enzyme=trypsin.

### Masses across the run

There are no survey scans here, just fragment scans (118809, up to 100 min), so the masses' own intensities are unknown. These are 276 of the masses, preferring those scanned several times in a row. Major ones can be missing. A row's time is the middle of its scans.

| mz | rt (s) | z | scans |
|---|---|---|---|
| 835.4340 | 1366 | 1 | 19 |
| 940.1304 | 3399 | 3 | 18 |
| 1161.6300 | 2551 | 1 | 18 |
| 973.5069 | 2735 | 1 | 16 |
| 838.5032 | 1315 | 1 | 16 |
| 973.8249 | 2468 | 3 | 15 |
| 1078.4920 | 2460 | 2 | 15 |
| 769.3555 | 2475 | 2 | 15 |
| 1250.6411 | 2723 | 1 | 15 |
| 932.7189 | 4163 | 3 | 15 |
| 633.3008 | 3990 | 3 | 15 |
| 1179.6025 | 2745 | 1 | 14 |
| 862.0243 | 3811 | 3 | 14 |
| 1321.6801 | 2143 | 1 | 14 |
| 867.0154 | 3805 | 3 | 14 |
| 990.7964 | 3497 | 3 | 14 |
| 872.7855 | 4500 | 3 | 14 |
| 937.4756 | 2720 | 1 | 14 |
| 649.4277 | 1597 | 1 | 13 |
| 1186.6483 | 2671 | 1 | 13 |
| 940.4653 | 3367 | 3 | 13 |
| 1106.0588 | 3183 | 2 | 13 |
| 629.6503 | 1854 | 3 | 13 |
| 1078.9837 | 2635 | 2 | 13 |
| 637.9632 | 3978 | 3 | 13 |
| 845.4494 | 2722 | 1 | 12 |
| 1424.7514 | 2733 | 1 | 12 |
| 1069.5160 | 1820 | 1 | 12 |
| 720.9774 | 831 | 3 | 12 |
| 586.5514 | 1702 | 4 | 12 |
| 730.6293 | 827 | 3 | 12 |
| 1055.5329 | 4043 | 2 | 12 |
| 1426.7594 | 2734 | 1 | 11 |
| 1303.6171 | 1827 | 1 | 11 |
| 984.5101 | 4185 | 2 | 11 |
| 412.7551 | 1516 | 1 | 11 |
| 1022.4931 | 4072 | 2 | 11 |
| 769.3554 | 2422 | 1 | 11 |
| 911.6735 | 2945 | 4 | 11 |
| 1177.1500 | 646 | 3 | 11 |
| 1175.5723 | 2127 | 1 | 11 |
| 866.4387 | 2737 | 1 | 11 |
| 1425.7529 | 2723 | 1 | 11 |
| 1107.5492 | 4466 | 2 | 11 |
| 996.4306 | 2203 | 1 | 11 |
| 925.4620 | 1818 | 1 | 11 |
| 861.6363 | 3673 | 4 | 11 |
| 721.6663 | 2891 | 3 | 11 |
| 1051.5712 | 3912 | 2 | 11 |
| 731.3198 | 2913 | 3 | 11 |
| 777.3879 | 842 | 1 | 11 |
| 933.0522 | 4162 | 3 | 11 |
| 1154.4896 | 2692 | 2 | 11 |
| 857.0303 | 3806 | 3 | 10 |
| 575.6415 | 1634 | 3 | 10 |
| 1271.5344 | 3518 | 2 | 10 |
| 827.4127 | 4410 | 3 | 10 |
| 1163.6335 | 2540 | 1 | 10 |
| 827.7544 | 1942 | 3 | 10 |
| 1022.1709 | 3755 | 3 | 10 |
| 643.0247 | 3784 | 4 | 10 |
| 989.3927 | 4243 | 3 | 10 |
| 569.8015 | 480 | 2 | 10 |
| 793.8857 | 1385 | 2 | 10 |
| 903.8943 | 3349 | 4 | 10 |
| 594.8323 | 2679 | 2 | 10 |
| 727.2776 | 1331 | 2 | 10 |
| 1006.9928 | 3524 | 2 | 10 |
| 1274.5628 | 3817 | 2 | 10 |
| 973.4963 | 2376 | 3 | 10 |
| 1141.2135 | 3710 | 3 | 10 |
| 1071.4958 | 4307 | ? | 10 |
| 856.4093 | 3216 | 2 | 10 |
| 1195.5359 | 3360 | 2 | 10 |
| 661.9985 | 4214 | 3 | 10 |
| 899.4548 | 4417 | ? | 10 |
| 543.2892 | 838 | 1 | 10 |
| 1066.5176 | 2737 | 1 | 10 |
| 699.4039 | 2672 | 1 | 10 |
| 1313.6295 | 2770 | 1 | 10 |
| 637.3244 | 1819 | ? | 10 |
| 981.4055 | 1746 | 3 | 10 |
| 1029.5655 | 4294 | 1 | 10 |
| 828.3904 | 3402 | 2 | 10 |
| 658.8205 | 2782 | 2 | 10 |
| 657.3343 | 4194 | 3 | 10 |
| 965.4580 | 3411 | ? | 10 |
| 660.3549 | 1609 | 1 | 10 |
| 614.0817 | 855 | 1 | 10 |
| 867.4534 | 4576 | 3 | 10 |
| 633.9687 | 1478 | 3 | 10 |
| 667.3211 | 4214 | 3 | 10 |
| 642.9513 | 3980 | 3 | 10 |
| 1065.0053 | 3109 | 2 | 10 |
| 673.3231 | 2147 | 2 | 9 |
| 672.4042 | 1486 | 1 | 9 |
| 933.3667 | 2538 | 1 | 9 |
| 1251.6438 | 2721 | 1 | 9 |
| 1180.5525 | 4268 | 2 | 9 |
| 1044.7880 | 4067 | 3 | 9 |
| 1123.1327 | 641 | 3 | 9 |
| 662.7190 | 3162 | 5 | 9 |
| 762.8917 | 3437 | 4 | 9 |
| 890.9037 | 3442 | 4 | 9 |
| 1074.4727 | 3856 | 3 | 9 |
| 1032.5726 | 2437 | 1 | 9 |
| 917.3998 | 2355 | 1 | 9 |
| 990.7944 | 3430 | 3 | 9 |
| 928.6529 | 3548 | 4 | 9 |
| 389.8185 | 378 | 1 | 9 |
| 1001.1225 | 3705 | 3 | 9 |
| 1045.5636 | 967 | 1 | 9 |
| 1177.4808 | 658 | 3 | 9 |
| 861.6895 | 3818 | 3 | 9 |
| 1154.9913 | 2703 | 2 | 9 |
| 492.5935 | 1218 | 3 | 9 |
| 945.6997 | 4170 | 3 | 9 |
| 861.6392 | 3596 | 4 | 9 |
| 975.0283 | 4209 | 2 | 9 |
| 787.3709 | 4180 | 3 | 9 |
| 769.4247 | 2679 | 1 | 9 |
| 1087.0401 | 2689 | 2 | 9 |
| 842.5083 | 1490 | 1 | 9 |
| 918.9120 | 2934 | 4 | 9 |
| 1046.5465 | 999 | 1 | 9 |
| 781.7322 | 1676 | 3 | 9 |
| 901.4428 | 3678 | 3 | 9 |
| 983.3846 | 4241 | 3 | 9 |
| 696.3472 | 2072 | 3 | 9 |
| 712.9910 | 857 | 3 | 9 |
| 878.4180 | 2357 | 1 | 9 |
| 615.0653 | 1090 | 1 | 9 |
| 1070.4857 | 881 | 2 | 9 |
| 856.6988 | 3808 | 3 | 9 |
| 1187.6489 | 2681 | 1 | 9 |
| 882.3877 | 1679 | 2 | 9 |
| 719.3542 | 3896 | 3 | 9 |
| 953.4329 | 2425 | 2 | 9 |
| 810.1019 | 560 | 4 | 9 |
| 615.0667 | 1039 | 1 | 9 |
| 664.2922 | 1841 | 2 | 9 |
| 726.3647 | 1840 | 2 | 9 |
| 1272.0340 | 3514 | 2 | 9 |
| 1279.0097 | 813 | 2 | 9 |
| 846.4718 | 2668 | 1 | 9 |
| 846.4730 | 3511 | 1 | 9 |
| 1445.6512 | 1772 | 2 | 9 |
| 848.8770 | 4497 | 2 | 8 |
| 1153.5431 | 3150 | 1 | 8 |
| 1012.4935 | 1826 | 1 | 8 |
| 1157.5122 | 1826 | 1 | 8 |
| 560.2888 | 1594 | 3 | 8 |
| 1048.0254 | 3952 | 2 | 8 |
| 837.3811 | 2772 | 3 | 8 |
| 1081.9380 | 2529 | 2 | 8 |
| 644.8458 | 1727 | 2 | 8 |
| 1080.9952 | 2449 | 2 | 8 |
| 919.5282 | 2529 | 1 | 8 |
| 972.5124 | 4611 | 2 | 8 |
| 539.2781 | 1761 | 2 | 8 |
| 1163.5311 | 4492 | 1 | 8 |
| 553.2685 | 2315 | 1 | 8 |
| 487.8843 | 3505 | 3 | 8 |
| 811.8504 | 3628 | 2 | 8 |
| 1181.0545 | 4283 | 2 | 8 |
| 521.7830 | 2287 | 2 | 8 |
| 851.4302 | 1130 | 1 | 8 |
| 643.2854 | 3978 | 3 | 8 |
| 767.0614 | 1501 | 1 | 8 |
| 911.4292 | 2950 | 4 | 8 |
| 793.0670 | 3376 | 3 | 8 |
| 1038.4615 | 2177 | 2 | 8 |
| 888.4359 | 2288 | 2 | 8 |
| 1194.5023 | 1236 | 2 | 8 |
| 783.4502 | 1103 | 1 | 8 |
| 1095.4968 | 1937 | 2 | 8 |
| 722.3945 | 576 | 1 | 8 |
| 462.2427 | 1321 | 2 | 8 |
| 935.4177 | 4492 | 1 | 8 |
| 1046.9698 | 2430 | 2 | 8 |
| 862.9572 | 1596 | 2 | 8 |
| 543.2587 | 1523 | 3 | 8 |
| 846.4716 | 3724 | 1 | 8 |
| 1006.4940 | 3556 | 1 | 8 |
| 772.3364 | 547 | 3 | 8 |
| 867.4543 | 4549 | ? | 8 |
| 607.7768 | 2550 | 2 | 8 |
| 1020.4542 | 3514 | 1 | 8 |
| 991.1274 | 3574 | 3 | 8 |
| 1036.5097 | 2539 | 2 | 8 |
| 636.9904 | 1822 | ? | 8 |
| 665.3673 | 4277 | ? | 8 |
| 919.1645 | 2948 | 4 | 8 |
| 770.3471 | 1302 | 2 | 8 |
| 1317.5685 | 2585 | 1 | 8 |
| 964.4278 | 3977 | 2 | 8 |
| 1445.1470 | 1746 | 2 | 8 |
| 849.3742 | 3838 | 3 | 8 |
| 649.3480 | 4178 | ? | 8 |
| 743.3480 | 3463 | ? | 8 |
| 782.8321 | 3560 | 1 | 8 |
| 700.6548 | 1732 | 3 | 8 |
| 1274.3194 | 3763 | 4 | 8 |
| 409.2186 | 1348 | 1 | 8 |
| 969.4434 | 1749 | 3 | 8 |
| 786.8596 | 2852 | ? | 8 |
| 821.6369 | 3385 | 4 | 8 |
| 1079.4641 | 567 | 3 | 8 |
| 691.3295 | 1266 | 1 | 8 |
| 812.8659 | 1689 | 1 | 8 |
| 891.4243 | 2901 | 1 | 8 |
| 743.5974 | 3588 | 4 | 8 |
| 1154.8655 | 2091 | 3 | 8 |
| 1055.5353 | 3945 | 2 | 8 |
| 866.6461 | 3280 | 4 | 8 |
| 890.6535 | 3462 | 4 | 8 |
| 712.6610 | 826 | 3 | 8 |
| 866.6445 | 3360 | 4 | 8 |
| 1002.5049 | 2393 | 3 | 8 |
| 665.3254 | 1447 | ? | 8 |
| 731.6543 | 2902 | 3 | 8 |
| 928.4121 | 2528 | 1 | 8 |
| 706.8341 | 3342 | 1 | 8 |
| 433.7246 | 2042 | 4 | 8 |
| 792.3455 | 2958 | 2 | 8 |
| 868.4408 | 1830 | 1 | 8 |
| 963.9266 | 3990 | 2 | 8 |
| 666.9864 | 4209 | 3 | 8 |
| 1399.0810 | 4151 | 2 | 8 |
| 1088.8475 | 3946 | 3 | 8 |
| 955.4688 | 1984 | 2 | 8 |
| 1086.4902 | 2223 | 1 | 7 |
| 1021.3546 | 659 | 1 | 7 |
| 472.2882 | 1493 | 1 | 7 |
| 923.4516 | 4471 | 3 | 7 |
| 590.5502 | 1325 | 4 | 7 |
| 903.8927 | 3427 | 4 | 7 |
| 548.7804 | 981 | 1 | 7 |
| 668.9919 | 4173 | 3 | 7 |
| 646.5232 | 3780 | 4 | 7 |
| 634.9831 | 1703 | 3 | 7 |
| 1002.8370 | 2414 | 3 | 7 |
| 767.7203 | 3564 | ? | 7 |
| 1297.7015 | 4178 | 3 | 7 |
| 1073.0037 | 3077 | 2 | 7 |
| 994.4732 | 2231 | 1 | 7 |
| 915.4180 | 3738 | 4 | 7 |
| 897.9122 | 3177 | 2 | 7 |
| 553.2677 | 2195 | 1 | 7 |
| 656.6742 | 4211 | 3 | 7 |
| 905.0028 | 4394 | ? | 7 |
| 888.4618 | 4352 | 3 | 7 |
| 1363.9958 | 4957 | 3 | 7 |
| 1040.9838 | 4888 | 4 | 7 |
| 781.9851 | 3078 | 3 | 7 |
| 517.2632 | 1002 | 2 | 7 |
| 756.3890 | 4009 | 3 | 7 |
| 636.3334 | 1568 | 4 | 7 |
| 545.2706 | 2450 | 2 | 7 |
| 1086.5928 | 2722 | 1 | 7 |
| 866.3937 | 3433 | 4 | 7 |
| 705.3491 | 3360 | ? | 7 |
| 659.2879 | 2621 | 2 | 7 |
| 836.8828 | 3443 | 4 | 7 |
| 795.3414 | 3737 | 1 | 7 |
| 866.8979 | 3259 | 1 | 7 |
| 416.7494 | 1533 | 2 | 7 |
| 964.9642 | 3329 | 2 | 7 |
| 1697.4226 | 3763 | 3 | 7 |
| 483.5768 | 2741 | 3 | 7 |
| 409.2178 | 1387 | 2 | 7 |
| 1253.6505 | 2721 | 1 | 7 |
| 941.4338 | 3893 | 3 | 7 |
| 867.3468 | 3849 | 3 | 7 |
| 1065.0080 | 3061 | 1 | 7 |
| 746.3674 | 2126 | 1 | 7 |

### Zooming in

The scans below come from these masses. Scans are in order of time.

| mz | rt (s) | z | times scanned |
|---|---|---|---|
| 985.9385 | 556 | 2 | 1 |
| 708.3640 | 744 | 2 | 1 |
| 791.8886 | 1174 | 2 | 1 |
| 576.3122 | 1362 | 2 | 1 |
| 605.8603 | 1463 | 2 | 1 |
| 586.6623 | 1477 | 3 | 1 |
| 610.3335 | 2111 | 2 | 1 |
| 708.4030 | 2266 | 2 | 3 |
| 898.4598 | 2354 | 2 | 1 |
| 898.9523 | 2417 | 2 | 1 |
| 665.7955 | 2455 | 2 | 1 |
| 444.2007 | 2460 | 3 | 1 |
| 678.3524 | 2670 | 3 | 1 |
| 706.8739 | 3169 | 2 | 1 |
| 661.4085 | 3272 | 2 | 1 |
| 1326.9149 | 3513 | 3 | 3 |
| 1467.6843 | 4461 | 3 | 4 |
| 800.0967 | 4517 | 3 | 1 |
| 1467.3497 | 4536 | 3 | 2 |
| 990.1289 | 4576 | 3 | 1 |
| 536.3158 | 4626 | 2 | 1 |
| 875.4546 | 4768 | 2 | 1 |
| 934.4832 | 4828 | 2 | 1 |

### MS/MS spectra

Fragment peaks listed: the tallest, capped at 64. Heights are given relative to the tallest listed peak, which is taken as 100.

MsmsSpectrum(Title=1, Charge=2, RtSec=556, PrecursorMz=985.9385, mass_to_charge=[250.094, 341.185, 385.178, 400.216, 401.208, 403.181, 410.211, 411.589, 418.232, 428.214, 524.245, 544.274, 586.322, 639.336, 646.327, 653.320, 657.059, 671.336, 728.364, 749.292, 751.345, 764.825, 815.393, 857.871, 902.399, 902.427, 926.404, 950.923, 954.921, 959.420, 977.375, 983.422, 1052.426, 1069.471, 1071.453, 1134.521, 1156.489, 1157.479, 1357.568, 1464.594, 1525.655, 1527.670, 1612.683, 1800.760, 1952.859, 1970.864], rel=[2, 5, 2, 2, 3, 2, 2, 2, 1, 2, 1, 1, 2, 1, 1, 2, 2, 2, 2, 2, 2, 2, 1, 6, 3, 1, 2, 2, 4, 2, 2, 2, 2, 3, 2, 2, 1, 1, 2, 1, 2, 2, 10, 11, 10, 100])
Plausible peptides:
1) AVSTSPAGGSSSGSSGGSSSGSGR: fairly confident
Annotated peaks:
341.185	b4-18
428.214	b5-18
653.320	b8-18
671.336	b8
728.364	b9
751.345	y9
815.393	b10
902.427	b11
1052.426	y13-17
1069.471	y13
1156.489	y14
1357.568	y17
1525.655	y19
1612.683	y20
1800.760	y22
1970.864	parent

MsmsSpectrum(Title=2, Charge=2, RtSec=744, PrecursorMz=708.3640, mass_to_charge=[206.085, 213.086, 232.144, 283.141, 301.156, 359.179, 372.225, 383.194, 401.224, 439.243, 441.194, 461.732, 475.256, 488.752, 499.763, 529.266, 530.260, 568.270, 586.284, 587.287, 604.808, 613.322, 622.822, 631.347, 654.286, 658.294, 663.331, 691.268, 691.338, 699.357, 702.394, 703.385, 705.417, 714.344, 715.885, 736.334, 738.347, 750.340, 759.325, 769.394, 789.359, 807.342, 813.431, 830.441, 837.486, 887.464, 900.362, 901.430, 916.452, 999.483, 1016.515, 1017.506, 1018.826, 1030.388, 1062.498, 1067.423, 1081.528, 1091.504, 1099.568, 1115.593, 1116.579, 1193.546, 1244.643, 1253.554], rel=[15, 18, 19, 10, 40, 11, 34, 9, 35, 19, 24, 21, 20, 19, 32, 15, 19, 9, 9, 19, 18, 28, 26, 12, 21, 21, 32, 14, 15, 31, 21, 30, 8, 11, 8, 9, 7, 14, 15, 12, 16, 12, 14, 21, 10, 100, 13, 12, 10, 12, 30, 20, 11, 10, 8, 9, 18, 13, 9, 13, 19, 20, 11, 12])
Plausible peptides:
1) ATQVEGQATNLQR: confident
Annotated peaks:
283.141	b3-18
301.156	b3
383.194	b4-17
499.763	y9-18^2+
529.266	b5
568.270	b6-18
586.284	b6
613.322	y11-18^2+
631.347	y5
699.357	parent-18^2+
702.394	y6
714.344	b7
813.431	y7-17
830.441	y7
887.464	y8
999.483	y9-17
1016.515	y9
1115.593	y10

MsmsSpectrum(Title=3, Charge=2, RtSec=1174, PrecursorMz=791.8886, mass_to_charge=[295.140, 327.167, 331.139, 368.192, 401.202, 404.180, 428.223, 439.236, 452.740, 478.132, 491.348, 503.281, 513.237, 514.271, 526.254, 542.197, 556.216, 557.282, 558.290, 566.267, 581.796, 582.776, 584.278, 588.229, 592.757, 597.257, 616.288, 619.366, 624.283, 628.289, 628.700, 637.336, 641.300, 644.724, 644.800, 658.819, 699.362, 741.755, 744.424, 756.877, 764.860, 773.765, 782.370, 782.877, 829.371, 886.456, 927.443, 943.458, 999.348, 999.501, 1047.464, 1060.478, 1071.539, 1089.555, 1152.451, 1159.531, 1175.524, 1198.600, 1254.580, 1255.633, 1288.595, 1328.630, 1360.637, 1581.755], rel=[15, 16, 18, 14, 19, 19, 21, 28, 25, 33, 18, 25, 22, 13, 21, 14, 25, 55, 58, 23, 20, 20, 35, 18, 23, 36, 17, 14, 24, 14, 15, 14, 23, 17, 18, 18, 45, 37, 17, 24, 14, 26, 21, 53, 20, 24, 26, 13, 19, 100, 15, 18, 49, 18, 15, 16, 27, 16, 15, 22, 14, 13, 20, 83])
Plausible peptides:
1) AGAGAGGAAGGSVAAPMPGR: fairly confident
Annotated peaks:
513.237	b8
557.282	y5
566.267	b9-18
584.278	b9
641.300	b10
699.362	y7
782.877	parent-18^2+
999.501	y11
1198.600	y14
1254.580	b17
1255.633	y15

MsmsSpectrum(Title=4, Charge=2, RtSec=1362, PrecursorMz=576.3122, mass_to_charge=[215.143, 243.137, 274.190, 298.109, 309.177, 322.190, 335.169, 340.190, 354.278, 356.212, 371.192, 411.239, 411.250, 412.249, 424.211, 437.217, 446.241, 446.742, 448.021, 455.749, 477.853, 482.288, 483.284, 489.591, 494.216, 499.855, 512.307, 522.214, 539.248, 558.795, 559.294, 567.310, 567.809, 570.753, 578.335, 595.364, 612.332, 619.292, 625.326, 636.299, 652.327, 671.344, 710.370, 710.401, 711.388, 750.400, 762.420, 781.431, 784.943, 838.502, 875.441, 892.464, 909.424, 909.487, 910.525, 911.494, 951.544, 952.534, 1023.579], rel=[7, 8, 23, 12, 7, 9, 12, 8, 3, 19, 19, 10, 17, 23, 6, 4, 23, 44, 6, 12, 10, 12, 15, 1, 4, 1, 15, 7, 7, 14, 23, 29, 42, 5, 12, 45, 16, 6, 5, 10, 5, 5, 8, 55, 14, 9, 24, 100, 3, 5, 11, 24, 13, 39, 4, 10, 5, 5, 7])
Plausible peptides:
1) ELQADLAHVR: confident
Annotated peaks:
215.143	a2
243.137	b2
274.190	y2
322.190	int(LAH)
371.192	b3
411.250	y3
437.217	int(DLAH)
446.241	y8-18^2+
446.742	y8-17^2+
482.288	y4
539.248	b5-18
567.310	parent-18^2+
567.809	parent-17^2+
578.335	y5-17
595.364	y5
652.327	b6-18
710.401	y6
781.431	y7
892.464	y8-17
909.487	y8

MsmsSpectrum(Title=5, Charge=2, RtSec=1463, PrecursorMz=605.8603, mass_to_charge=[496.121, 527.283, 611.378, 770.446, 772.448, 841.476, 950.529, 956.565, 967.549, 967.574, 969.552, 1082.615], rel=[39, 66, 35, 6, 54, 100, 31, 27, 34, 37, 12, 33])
Plausible peptides:
1) KQIAGLIGADPK: fairly confident
Annotated peaks:
611.378	b6
770.446	y8
841.476	y9
950.529	b10-17
967.549	b10
1082.615	y11

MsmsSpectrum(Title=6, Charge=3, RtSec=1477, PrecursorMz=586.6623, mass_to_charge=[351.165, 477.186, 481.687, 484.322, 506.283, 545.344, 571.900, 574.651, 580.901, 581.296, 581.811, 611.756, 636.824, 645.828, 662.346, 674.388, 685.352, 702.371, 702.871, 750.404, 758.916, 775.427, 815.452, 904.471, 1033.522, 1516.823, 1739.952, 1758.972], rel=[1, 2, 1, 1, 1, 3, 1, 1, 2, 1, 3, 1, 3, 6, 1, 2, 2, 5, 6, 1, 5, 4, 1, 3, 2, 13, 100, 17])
Plausible peptides:
1) QIILEKEETEELKR: confident
Annotated peaks:
545.344	y4
636.824	y10-18^2+
645.828	y10^2+
674.388	y5
702.371	y11^2+
702.871	y11^2+ isotope
750.404	y12-17^2+
758.916	y12^2+
775.427	y6
815.452	y13^2+
904.471	y7
1033.522	y8
1516.823	y12

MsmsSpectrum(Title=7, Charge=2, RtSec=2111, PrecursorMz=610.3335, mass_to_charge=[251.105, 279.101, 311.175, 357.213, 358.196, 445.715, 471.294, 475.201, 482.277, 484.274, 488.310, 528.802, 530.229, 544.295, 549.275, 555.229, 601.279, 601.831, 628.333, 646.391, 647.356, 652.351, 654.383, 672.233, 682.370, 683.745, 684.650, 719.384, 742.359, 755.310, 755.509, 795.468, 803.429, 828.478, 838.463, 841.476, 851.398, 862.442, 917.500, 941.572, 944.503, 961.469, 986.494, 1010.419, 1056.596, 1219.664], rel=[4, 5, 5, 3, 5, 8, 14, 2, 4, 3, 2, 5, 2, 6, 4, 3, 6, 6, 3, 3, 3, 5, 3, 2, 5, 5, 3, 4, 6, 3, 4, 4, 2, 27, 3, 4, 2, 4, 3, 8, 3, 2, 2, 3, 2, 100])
Plausible peptides:
1) YDLPKDVLEK: confident
Annotated peaks:
251.105	a2
279.101	b2
357.213	y6-18^2+
471.294	y8^2+
488.310	y4
528.802	y9^2+
828.478	y7
941.572	y8
944.503	b8
1056.596	y9
1219.664	parent

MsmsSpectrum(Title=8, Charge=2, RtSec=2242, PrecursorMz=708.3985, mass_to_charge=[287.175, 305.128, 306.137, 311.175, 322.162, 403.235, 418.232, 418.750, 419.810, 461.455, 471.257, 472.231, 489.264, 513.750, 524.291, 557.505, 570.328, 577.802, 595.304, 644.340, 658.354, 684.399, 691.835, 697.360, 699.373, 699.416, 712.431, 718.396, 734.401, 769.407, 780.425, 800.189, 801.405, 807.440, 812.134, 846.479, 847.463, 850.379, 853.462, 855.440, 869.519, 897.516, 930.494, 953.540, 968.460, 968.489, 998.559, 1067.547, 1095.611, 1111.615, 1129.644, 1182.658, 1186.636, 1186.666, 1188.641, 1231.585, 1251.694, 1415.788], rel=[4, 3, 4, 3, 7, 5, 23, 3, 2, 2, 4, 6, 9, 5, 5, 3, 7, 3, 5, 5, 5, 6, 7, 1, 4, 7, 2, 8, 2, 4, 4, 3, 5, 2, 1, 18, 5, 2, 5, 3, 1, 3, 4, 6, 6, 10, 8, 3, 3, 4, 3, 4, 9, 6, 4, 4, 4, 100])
Plausible peptides:
1) TKGPSVFPLAPSSK: confident
Annotated peaks:
287.175	b3
418.232	y4
471.257	b5
472.231	y5-17
489.264	y5
570.328	b6
699.373	b7-18
699.416	y7
846.479	y8
998.559	b10
1095.611	b11
1111.615	y11-18
1129.644	y11
1182.658	b12
1186.636	y12
1251.694	b13-18
1415.788	parent

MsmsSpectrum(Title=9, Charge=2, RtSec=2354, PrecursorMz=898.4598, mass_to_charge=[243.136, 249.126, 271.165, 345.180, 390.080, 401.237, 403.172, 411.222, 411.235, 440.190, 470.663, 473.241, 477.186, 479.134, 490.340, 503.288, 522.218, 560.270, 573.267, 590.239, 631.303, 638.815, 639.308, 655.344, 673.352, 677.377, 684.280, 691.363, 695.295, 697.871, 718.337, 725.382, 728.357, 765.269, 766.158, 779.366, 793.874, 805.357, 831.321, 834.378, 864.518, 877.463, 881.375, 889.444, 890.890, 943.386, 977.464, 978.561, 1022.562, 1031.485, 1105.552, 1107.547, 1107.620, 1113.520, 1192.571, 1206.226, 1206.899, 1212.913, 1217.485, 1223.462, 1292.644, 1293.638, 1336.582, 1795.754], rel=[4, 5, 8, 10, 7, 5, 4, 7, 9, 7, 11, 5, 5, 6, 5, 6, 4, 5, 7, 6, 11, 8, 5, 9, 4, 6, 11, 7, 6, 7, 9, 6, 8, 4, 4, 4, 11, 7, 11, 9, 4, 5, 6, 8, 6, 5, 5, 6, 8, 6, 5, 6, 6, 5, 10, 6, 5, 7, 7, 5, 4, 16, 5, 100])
Plausible peptides:
1) EIIFTSGATESNNTAIK: fairly confident
Annotated peaks:
243.136	b2
503.288	b4
638.815	y13-17^2+
673.352	b6-18
691.363	b6
889.444	parent-18^2+
1031.485	b10-18
1105.552	y11
1192.571	y12
1293.638	y13

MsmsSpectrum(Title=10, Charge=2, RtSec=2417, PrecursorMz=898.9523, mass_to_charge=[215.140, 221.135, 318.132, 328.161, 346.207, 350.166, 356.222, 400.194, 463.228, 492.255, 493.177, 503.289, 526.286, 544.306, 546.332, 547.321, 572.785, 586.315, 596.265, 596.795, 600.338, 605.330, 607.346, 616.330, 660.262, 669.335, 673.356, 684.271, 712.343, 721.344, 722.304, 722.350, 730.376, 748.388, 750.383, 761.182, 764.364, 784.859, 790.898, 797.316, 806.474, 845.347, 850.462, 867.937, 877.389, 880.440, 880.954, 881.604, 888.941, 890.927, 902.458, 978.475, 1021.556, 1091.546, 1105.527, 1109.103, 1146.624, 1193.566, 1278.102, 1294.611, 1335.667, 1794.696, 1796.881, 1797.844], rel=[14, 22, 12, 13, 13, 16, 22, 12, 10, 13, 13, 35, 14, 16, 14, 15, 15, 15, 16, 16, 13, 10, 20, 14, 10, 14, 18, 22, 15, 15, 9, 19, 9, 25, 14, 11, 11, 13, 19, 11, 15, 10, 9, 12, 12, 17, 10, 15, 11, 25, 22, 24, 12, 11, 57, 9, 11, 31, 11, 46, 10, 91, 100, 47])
Relative to scan 9, the neutral mass is about 0.99 Da heavier. Shared peaks include that scan's b4. Moved by the same mass: that scan's y12 to 1193.566, y13 to 1294.611.
Plausible peptides:
1) EIIFTSGATESN[+0.9840]NTAIK: leaning
2) EIIFTSGATESNN[+0.9840]TAIK: doubtful
Localization is not certain.
Annotated peaks, taking the likeliest candidate:
215.140	a2
318.132	int(TES)
356.222	b3
503.289	b4
546.332	y5
673.356	b6-18
712.343	y14-18^2+
721.344	y14^2+
730.376	b7-18
748.388	b7
902.458	b9-18
978.475	y9
1193.566	y12
1294.611	y13

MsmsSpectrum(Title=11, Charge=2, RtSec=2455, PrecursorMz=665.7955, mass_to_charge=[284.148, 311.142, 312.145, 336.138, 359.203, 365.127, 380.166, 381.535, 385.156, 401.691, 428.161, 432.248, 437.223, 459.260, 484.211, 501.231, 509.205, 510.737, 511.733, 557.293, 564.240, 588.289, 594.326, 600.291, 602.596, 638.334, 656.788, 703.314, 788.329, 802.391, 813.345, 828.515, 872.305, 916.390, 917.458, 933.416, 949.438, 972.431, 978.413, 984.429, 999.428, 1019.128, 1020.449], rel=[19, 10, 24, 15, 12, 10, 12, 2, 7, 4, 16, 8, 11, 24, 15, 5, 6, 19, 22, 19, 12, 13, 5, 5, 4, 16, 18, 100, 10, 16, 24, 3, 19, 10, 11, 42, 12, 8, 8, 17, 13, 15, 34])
Plausible peptides:
1) FYSMVDEFHR: confident
Annotated peaks:
311.142	b2
380.166	b3-18
401.691	y6^2+
510.737	y8^2+
588.289	y4
656.788	parent-18^2+
703.314	y5
802.391	y6
916.390	y7-17
933.416	y7
1020.449	y8

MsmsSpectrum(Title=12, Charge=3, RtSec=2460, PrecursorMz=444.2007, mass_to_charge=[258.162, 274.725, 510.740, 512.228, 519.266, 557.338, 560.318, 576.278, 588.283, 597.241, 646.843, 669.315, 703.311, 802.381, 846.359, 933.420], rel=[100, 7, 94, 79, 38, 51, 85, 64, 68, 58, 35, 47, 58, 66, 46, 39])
Same neutral mass as scan 11, at another charge and at about the same time. Shared peaks include that scan's y4, y5, y6 and y7.
Plausible peptides:
1) FYSMVDEFHR: confident
Annotated peaks:
588.283	y4
703.311	y5
802.381	y6
933.420	y7

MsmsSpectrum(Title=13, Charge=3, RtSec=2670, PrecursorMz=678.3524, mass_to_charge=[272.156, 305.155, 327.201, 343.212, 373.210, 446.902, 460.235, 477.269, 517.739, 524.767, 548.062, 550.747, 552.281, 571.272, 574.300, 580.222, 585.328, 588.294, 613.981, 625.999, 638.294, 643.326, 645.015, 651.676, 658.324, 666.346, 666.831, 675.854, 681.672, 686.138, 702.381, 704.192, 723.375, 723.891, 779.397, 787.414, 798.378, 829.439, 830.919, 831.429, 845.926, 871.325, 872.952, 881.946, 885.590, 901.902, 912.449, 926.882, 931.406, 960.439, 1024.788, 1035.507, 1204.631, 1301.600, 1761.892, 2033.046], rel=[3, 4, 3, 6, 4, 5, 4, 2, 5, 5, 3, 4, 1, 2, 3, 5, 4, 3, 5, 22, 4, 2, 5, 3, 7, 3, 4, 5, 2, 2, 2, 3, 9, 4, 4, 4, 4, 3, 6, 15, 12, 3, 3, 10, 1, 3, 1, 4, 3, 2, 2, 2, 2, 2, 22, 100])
Plausible peptides:
1) TGITSQLQGVHLN[+0.9840]GPADPAR: confident
Annotated peaks:
272.156	b3
305.155	y6-17^2+
343.212	y3
373.210	b4
460.235	b5
524.767	y10^2+
571.272	b6-17
574.300	y11^2+
588.294	b6
658.324	y13-17^2+
666.831	y13^2+
675.854	b13^2+
723.375	y14^2+
779.397	b16-18^2+
787.414	y15^2+
798.378	y8
829.439	b8
830.919	y16^2+
845.926	b17^2+
1204.631	y12
1761.892	y17
2033.046	parent

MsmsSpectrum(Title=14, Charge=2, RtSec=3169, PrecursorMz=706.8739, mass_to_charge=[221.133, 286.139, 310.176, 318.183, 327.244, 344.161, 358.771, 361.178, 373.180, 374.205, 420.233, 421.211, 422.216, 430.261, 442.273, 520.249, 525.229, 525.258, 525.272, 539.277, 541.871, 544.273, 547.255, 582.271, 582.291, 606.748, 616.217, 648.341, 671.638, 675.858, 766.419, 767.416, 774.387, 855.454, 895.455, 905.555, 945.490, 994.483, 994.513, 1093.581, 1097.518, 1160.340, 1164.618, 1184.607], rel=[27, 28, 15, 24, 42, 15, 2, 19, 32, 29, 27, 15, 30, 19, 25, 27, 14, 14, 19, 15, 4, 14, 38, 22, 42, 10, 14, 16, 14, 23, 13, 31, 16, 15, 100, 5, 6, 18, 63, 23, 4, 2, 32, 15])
Plausible peptides:
1) TFAVVELAGSQYK: confident
Annotated peaks:
310.176	y2
318.183	int(FAV)
421.211	y3-17
525.272	y4
582.291	y5
766.419	y7
895.455	y8
994.513	y9
1093.581	y10
1164.618	y11

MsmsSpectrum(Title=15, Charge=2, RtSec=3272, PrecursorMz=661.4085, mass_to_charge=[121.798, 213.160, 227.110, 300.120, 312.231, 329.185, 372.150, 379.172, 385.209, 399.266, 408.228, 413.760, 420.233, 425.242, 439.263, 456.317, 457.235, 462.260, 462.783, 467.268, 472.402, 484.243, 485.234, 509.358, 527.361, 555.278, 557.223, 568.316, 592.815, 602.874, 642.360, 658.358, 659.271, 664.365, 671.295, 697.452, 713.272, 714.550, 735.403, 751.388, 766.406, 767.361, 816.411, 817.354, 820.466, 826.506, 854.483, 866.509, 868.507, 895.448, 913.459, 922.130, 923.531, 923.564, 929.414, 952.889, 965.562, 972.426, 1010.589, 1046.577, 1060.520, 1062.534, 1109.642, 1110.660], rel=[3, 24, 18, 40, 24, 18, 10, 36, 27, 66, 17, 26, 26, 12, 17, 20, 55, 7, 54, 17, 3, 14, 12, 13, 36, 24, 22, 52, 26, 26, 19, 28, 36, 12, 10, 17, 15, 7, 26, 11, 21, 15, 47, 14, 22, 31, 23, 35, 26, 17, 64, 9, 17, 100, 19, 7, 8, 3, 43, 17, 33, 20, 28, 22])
Plausible peptides:
1) VLVSPEVAAVPLK: confident
Annotated peaks:
213.160	b2
312.231	b3
399.266	b4
413.760	y8^2+
456.317	y4
527.361	y5
602.874	y12-18^2+
697.452	y7
826.506	y8
866.509	b9
923.564	y9
965.562	b10
1010.589	y10
1109.642	y11

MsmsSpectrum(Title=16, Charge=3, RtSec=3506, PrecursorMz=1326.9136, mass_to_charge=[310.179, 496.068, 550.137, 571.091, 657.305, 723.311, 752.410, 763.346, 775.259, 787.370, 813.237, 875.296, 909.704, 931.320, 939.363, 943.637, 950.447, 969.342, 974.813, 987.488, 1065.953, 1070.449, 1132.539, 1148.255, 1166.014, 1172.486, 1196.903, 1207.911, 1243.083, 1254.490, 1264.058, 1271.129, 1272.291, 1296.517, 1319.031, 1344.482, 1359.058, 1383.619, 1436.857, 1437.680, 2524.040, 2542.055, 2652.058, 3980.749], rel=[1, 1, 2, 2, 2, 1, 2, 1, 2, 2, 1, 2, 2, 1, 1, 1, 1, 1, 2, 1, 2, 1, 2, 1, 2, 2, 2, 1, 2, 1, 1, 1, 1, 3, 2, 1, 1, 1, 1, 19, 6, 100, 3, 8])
Plausible peptides: none found

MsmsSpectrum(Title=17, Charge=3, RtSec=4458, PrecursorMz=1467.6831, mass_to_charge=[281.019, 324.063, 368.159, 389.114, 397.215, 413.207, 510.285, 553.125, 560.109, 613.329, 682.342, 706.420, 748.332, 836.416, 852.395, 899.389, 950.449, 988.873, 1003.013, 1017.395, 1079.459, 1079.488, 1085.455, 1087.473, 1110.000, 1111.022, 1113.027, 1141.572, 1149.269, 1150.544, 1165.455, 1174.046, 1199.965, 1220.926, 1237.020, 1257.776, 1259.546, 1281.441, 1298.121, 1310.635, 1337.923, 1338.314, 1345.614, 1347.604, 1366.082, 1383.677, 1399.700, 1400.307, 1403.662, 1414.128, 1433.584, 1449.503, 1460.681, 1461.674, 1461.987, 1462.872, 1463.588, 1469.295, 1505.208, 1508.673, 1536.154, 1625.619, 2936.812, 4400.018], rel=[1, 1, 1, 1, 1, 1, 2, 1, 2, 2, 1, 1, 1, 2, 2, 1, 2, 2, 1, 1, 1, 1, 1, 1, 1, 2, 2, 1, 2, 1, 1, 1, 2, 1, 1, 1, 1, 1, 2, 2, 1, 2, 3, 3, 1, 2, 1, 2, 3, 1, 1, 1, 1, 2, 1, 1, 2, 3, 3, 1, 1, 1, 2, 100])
Plausible peptides:
1) GFYPSDIAVEWESN[+0.9840]GQPENN[+0.9840]YKTTPPVLDSDGSFFLYSK: doubtful
2) GFYPSDIAVEWESN[+0.9840]GQPEN[+0.9840]NYKTTPPVLDSDGSFFLYSK: doubtful
3) GFYPSDIAVEWESNGQ[+0.9840]PENN[+0.9840]YKTTPPVLDSDGSFFLYSK: doubtful
4) GFYPSDIAVEWESNGQ[+0.9840]PEN[+0.9840]NYKTTPPVLDSDGSFFLYSK: doubtful
Localization is not certain.
Annotated peaks, taking the likeliest candidate:
368.159	b3
397.215	y3
510.285	y4
836.416	y15^2+
950.449	b9
1079.488	b10
1150.544	y10
1310.635	y23^2+
1414.128	b25^2+
1460.681	y26^2+
1461.674	parent-18^3+
1461.987	parent-17^3+

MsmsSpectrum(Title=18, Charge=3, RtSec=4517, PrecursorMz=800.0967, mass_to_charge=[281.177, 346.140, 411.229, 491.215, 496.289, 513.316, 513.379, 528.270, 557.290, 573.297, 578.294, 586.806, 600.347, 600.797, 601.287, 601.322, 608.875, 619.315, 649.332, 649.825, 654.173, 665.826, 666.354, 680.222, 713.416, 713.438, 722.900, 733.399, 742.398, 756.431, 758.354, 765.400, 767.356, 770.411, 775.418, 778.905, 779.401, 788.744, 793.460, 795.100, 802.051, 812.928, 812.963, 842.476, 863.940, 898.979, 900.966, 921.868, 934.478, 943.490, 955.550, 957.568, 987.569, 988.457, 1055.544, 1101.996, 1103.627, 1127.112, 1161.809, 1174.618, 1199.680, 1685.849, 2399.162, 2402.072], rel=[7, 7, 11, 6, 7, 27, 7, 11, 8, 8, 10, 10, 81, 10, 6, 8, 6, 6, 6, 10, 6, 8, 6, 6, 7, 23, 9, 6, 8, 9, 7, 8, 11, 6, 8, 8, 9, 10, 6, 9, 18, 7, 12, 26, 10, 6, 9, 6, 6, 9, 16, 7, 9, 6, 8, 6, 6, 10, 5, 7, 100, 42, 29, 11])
Plausible peptides:
1) ERIDALLDEGSPFLELSPLAGR: fairly confident
Annotated peaks:
496.289	y5-17
513.316	y5
528.270	b9^2+
600.347	y6
713.438	y7
778.905	b14^2+
779.401	b14^2+ isotope
793.460	b7-18
842.476	y8
898.979	y17-17^2+
934.478	b17-18^2+
943.490	b17^2+
955.550	y9
1055.544	b9
1199.680	y11
1685.849	b15

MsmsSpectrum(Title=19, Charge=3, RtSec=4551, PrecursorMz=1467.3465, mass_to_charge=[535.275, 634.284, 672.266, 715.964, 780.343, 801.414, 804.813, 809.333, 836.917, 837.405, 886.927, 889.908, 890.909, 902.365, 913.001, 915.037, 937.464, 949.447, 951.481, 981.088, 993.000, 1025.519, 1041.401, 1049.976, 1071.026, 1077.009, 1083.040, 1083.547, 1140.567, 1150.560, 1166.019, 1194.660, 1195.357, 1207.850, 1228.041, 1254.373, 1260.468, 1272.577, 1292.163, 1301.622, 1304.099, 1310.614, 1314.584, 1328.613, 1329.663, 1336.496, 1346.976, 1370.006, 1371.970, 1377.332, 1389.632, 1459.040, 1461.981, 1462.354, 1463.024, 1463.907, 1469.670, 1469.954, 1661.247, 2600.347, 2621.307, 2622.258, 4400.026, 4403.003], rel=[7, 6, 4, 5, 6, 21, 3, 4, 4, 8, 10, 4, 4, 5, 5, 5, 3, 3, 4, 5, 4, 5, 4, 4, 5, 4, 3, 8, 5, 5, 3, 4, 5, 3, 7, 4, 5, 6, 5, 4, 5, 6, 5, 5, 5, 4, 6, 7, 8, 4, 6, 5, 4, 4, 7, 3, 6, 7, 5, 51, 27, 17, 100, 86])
Plausible peptides: no confident match

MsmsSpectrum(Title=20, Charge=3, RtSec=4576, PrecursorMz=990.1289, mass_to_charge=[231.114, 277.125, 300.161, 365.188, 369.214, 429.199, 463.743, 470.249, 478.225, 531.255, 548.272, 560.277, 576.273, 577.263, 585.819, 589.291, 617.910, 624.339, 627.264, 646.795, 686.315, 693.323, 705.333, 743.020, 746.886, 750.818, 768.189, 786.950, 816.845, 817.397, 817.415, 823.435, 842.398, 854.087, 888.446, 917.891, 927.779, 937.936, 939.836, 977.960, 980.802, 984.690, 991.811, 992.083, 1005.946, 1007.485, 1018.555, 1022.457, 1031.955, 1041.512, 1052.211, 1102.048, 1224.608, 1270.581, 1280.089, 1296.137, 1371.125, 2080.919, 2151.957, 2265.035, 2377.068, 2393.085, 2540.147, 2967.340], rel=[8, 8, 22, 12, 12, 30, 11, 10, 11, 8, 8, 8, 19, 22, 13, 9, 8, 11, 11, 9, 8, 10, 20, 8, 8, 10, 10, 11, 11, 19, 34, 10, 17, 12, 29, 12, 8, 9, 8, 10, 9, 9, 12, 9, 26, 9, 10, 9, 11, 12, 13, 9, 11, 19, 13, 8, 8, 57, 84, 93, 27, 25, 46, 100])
Plausible peptides:
1) DLAEFQLAATLYNAMLENNC[+57.0215]SEHASR: fairly confident
Annotated peaks:
300.161	b3
429.199	b4
470.249	y4
548.272	a5
576.273	b5
686.315	y6
750.818	y13-18^2+
816.845	y14^2+
817.415	b7
888.446	b8
1031.955	y18-18^2+
1270.581	y22^2+
2080.919	y18
2151.957	y19
2265.035	y20
2393.085	y21
2540.147	y22

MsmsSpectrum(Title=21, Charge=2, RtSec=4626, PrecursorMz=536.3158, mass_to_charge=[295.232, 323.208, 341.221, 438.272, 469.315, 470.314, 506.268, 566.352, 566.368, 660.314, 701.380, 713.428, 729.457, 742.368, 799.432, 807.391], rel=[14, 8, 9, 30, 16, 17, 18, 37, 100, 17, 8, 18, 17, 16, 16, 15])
Plausible peptides: unknown

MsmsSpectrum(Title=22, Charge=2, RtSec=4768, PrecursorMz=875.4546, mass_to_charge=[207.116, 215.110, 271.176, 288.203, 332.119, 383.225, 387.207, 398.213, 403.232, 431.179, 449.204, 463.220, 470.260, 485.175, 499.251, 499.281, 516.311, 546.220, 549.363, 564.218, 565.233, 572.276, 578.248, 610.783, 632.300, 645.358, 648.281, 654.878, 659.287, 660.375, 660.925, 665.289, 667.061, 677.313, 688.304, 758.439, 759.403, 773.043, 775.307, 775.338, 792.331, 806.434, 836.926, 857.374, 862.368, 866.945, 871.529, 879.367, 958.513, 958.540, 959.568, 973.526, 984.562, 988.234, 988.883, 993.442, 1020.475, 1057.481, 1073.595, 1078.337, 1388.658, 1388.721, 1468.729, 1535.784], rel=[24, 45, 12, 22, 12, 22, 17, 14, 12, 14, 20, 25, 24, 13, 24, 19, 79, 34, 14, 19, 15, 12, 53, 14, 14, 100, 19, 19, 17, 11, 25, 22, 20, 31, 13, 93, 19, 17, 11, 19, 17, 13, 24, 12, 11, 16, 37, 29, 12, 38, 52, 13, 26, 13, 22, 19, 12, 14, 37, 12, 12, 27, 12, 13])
Plausible peptides:
1) DVFSDLDSLIELDLR: confident
Annotated peaks:
271.176	y2-17
288.203	y2
403.232	y3
431.179	int(SDLD)
449.204	b4
463.220	int(FSDL)
499.281	y4-17
516.311	y4
546.220	b5-18
645.358	y5
677.313	b6
758.439	y6
759.403	y13-18^2+
792.331	b7
866.945	parent-17^2+
871.529	y7
879.367	b8
958.540	y8
1073.595	y9
1388.721	y12
1535.784	y13

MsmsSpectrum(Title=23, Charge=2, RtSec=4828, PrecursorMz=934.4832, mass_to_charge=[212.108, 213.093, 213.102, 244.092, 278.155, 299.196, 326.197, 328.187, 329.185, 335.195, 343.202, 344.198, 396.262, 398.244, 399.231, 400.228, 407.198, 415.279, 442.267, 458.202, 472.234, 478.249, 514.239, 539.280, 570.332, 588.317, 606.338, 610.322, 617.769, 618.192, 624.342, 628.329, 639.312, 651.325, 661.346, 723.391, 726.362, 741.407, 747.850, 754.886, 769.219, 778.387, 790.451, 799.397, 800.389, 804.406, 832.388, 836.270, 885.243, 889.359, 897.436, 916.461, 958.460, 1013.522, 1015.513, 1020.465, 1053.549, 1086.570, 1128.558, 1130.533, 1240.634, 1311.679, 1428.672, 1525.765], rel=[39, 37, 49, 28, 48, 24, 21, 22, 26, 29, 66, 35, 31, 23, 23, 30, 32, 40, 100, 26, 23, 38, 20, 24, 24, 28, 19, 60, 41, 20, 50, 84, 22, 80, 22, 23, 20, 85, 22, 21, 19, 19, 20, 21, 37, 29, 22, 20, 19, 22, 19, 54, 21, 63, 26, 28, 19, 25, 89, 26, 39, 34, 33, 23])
Plausible peptides:
1) GATIVDALDTLFIMEMK: confident
Annotated peaks:
278.155	y2
328.187	int(IVD)
343.202	b4
407.198	y3
442.267	b5
539.280	b6-18
610.322	b7-18
628.329	b7
651.325	y5
723.391	b8-18
741.407	b8
754.886	y13-17^2+
1240.634	y10
1311.679	y11
1525.765	y13

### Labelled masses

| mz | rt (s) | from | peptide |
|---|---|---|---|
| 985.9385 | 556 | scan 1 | AVSTSPAGGSSSGSSGGSSSGSGR |
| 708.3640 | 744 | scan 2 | ATQVEGQATNLQR |
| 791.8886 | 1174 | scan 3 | AGAGAGGAAGGSVAAPMPGR |
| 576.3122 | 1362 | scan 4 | ELQADLAHVR |
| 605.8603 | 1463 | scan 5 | KQIAGLIGADPK |
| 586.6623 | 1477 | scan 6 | QIILEKEETEELKR |
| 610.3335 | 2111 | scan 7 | YDLPKDVLEK |
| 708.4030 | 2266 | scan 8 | TKGPSVFPLAPSSK |
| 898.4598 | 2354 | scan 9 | EIIFTSGATESNNTAIK |
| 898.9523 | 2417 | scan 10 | EIIFTSGATESN[+0.9840]NTAIK (site uncertain) |
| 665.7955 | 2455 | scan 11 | FYSMVDEFHR |
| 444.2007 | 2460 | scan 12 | FYSMVDEFHR |
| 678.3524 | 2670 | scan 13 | TGITSQLQGVHLN[+0.9840]GPADPAR |
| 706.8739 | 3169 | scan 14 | TFAVVELAGSQYK |
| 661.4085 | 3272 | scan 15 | VLVSPEVAAVPLK |
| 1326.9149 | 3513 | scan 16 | no label |
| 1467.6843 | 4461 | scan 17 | GFYPSDIAVEWESN[+0.9840]GQPENN[+0.9840]YKTTPPVLDSDGSFFLYSK (only a guess) |
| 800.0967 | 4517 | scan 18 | ERIDALLDEGSPFLELSPLAGR |
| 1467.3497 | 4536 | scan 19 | no label |
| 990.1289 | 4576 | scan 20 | DLAEFQLAATLYNAMLENNC[+57.0215]SEHASR |
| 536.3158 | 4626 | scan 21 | no label |
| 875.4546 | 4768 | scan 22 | DVFSDLDSLIELDLR |
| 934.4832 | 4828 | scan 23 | GATIVDALDTLFIMEMK |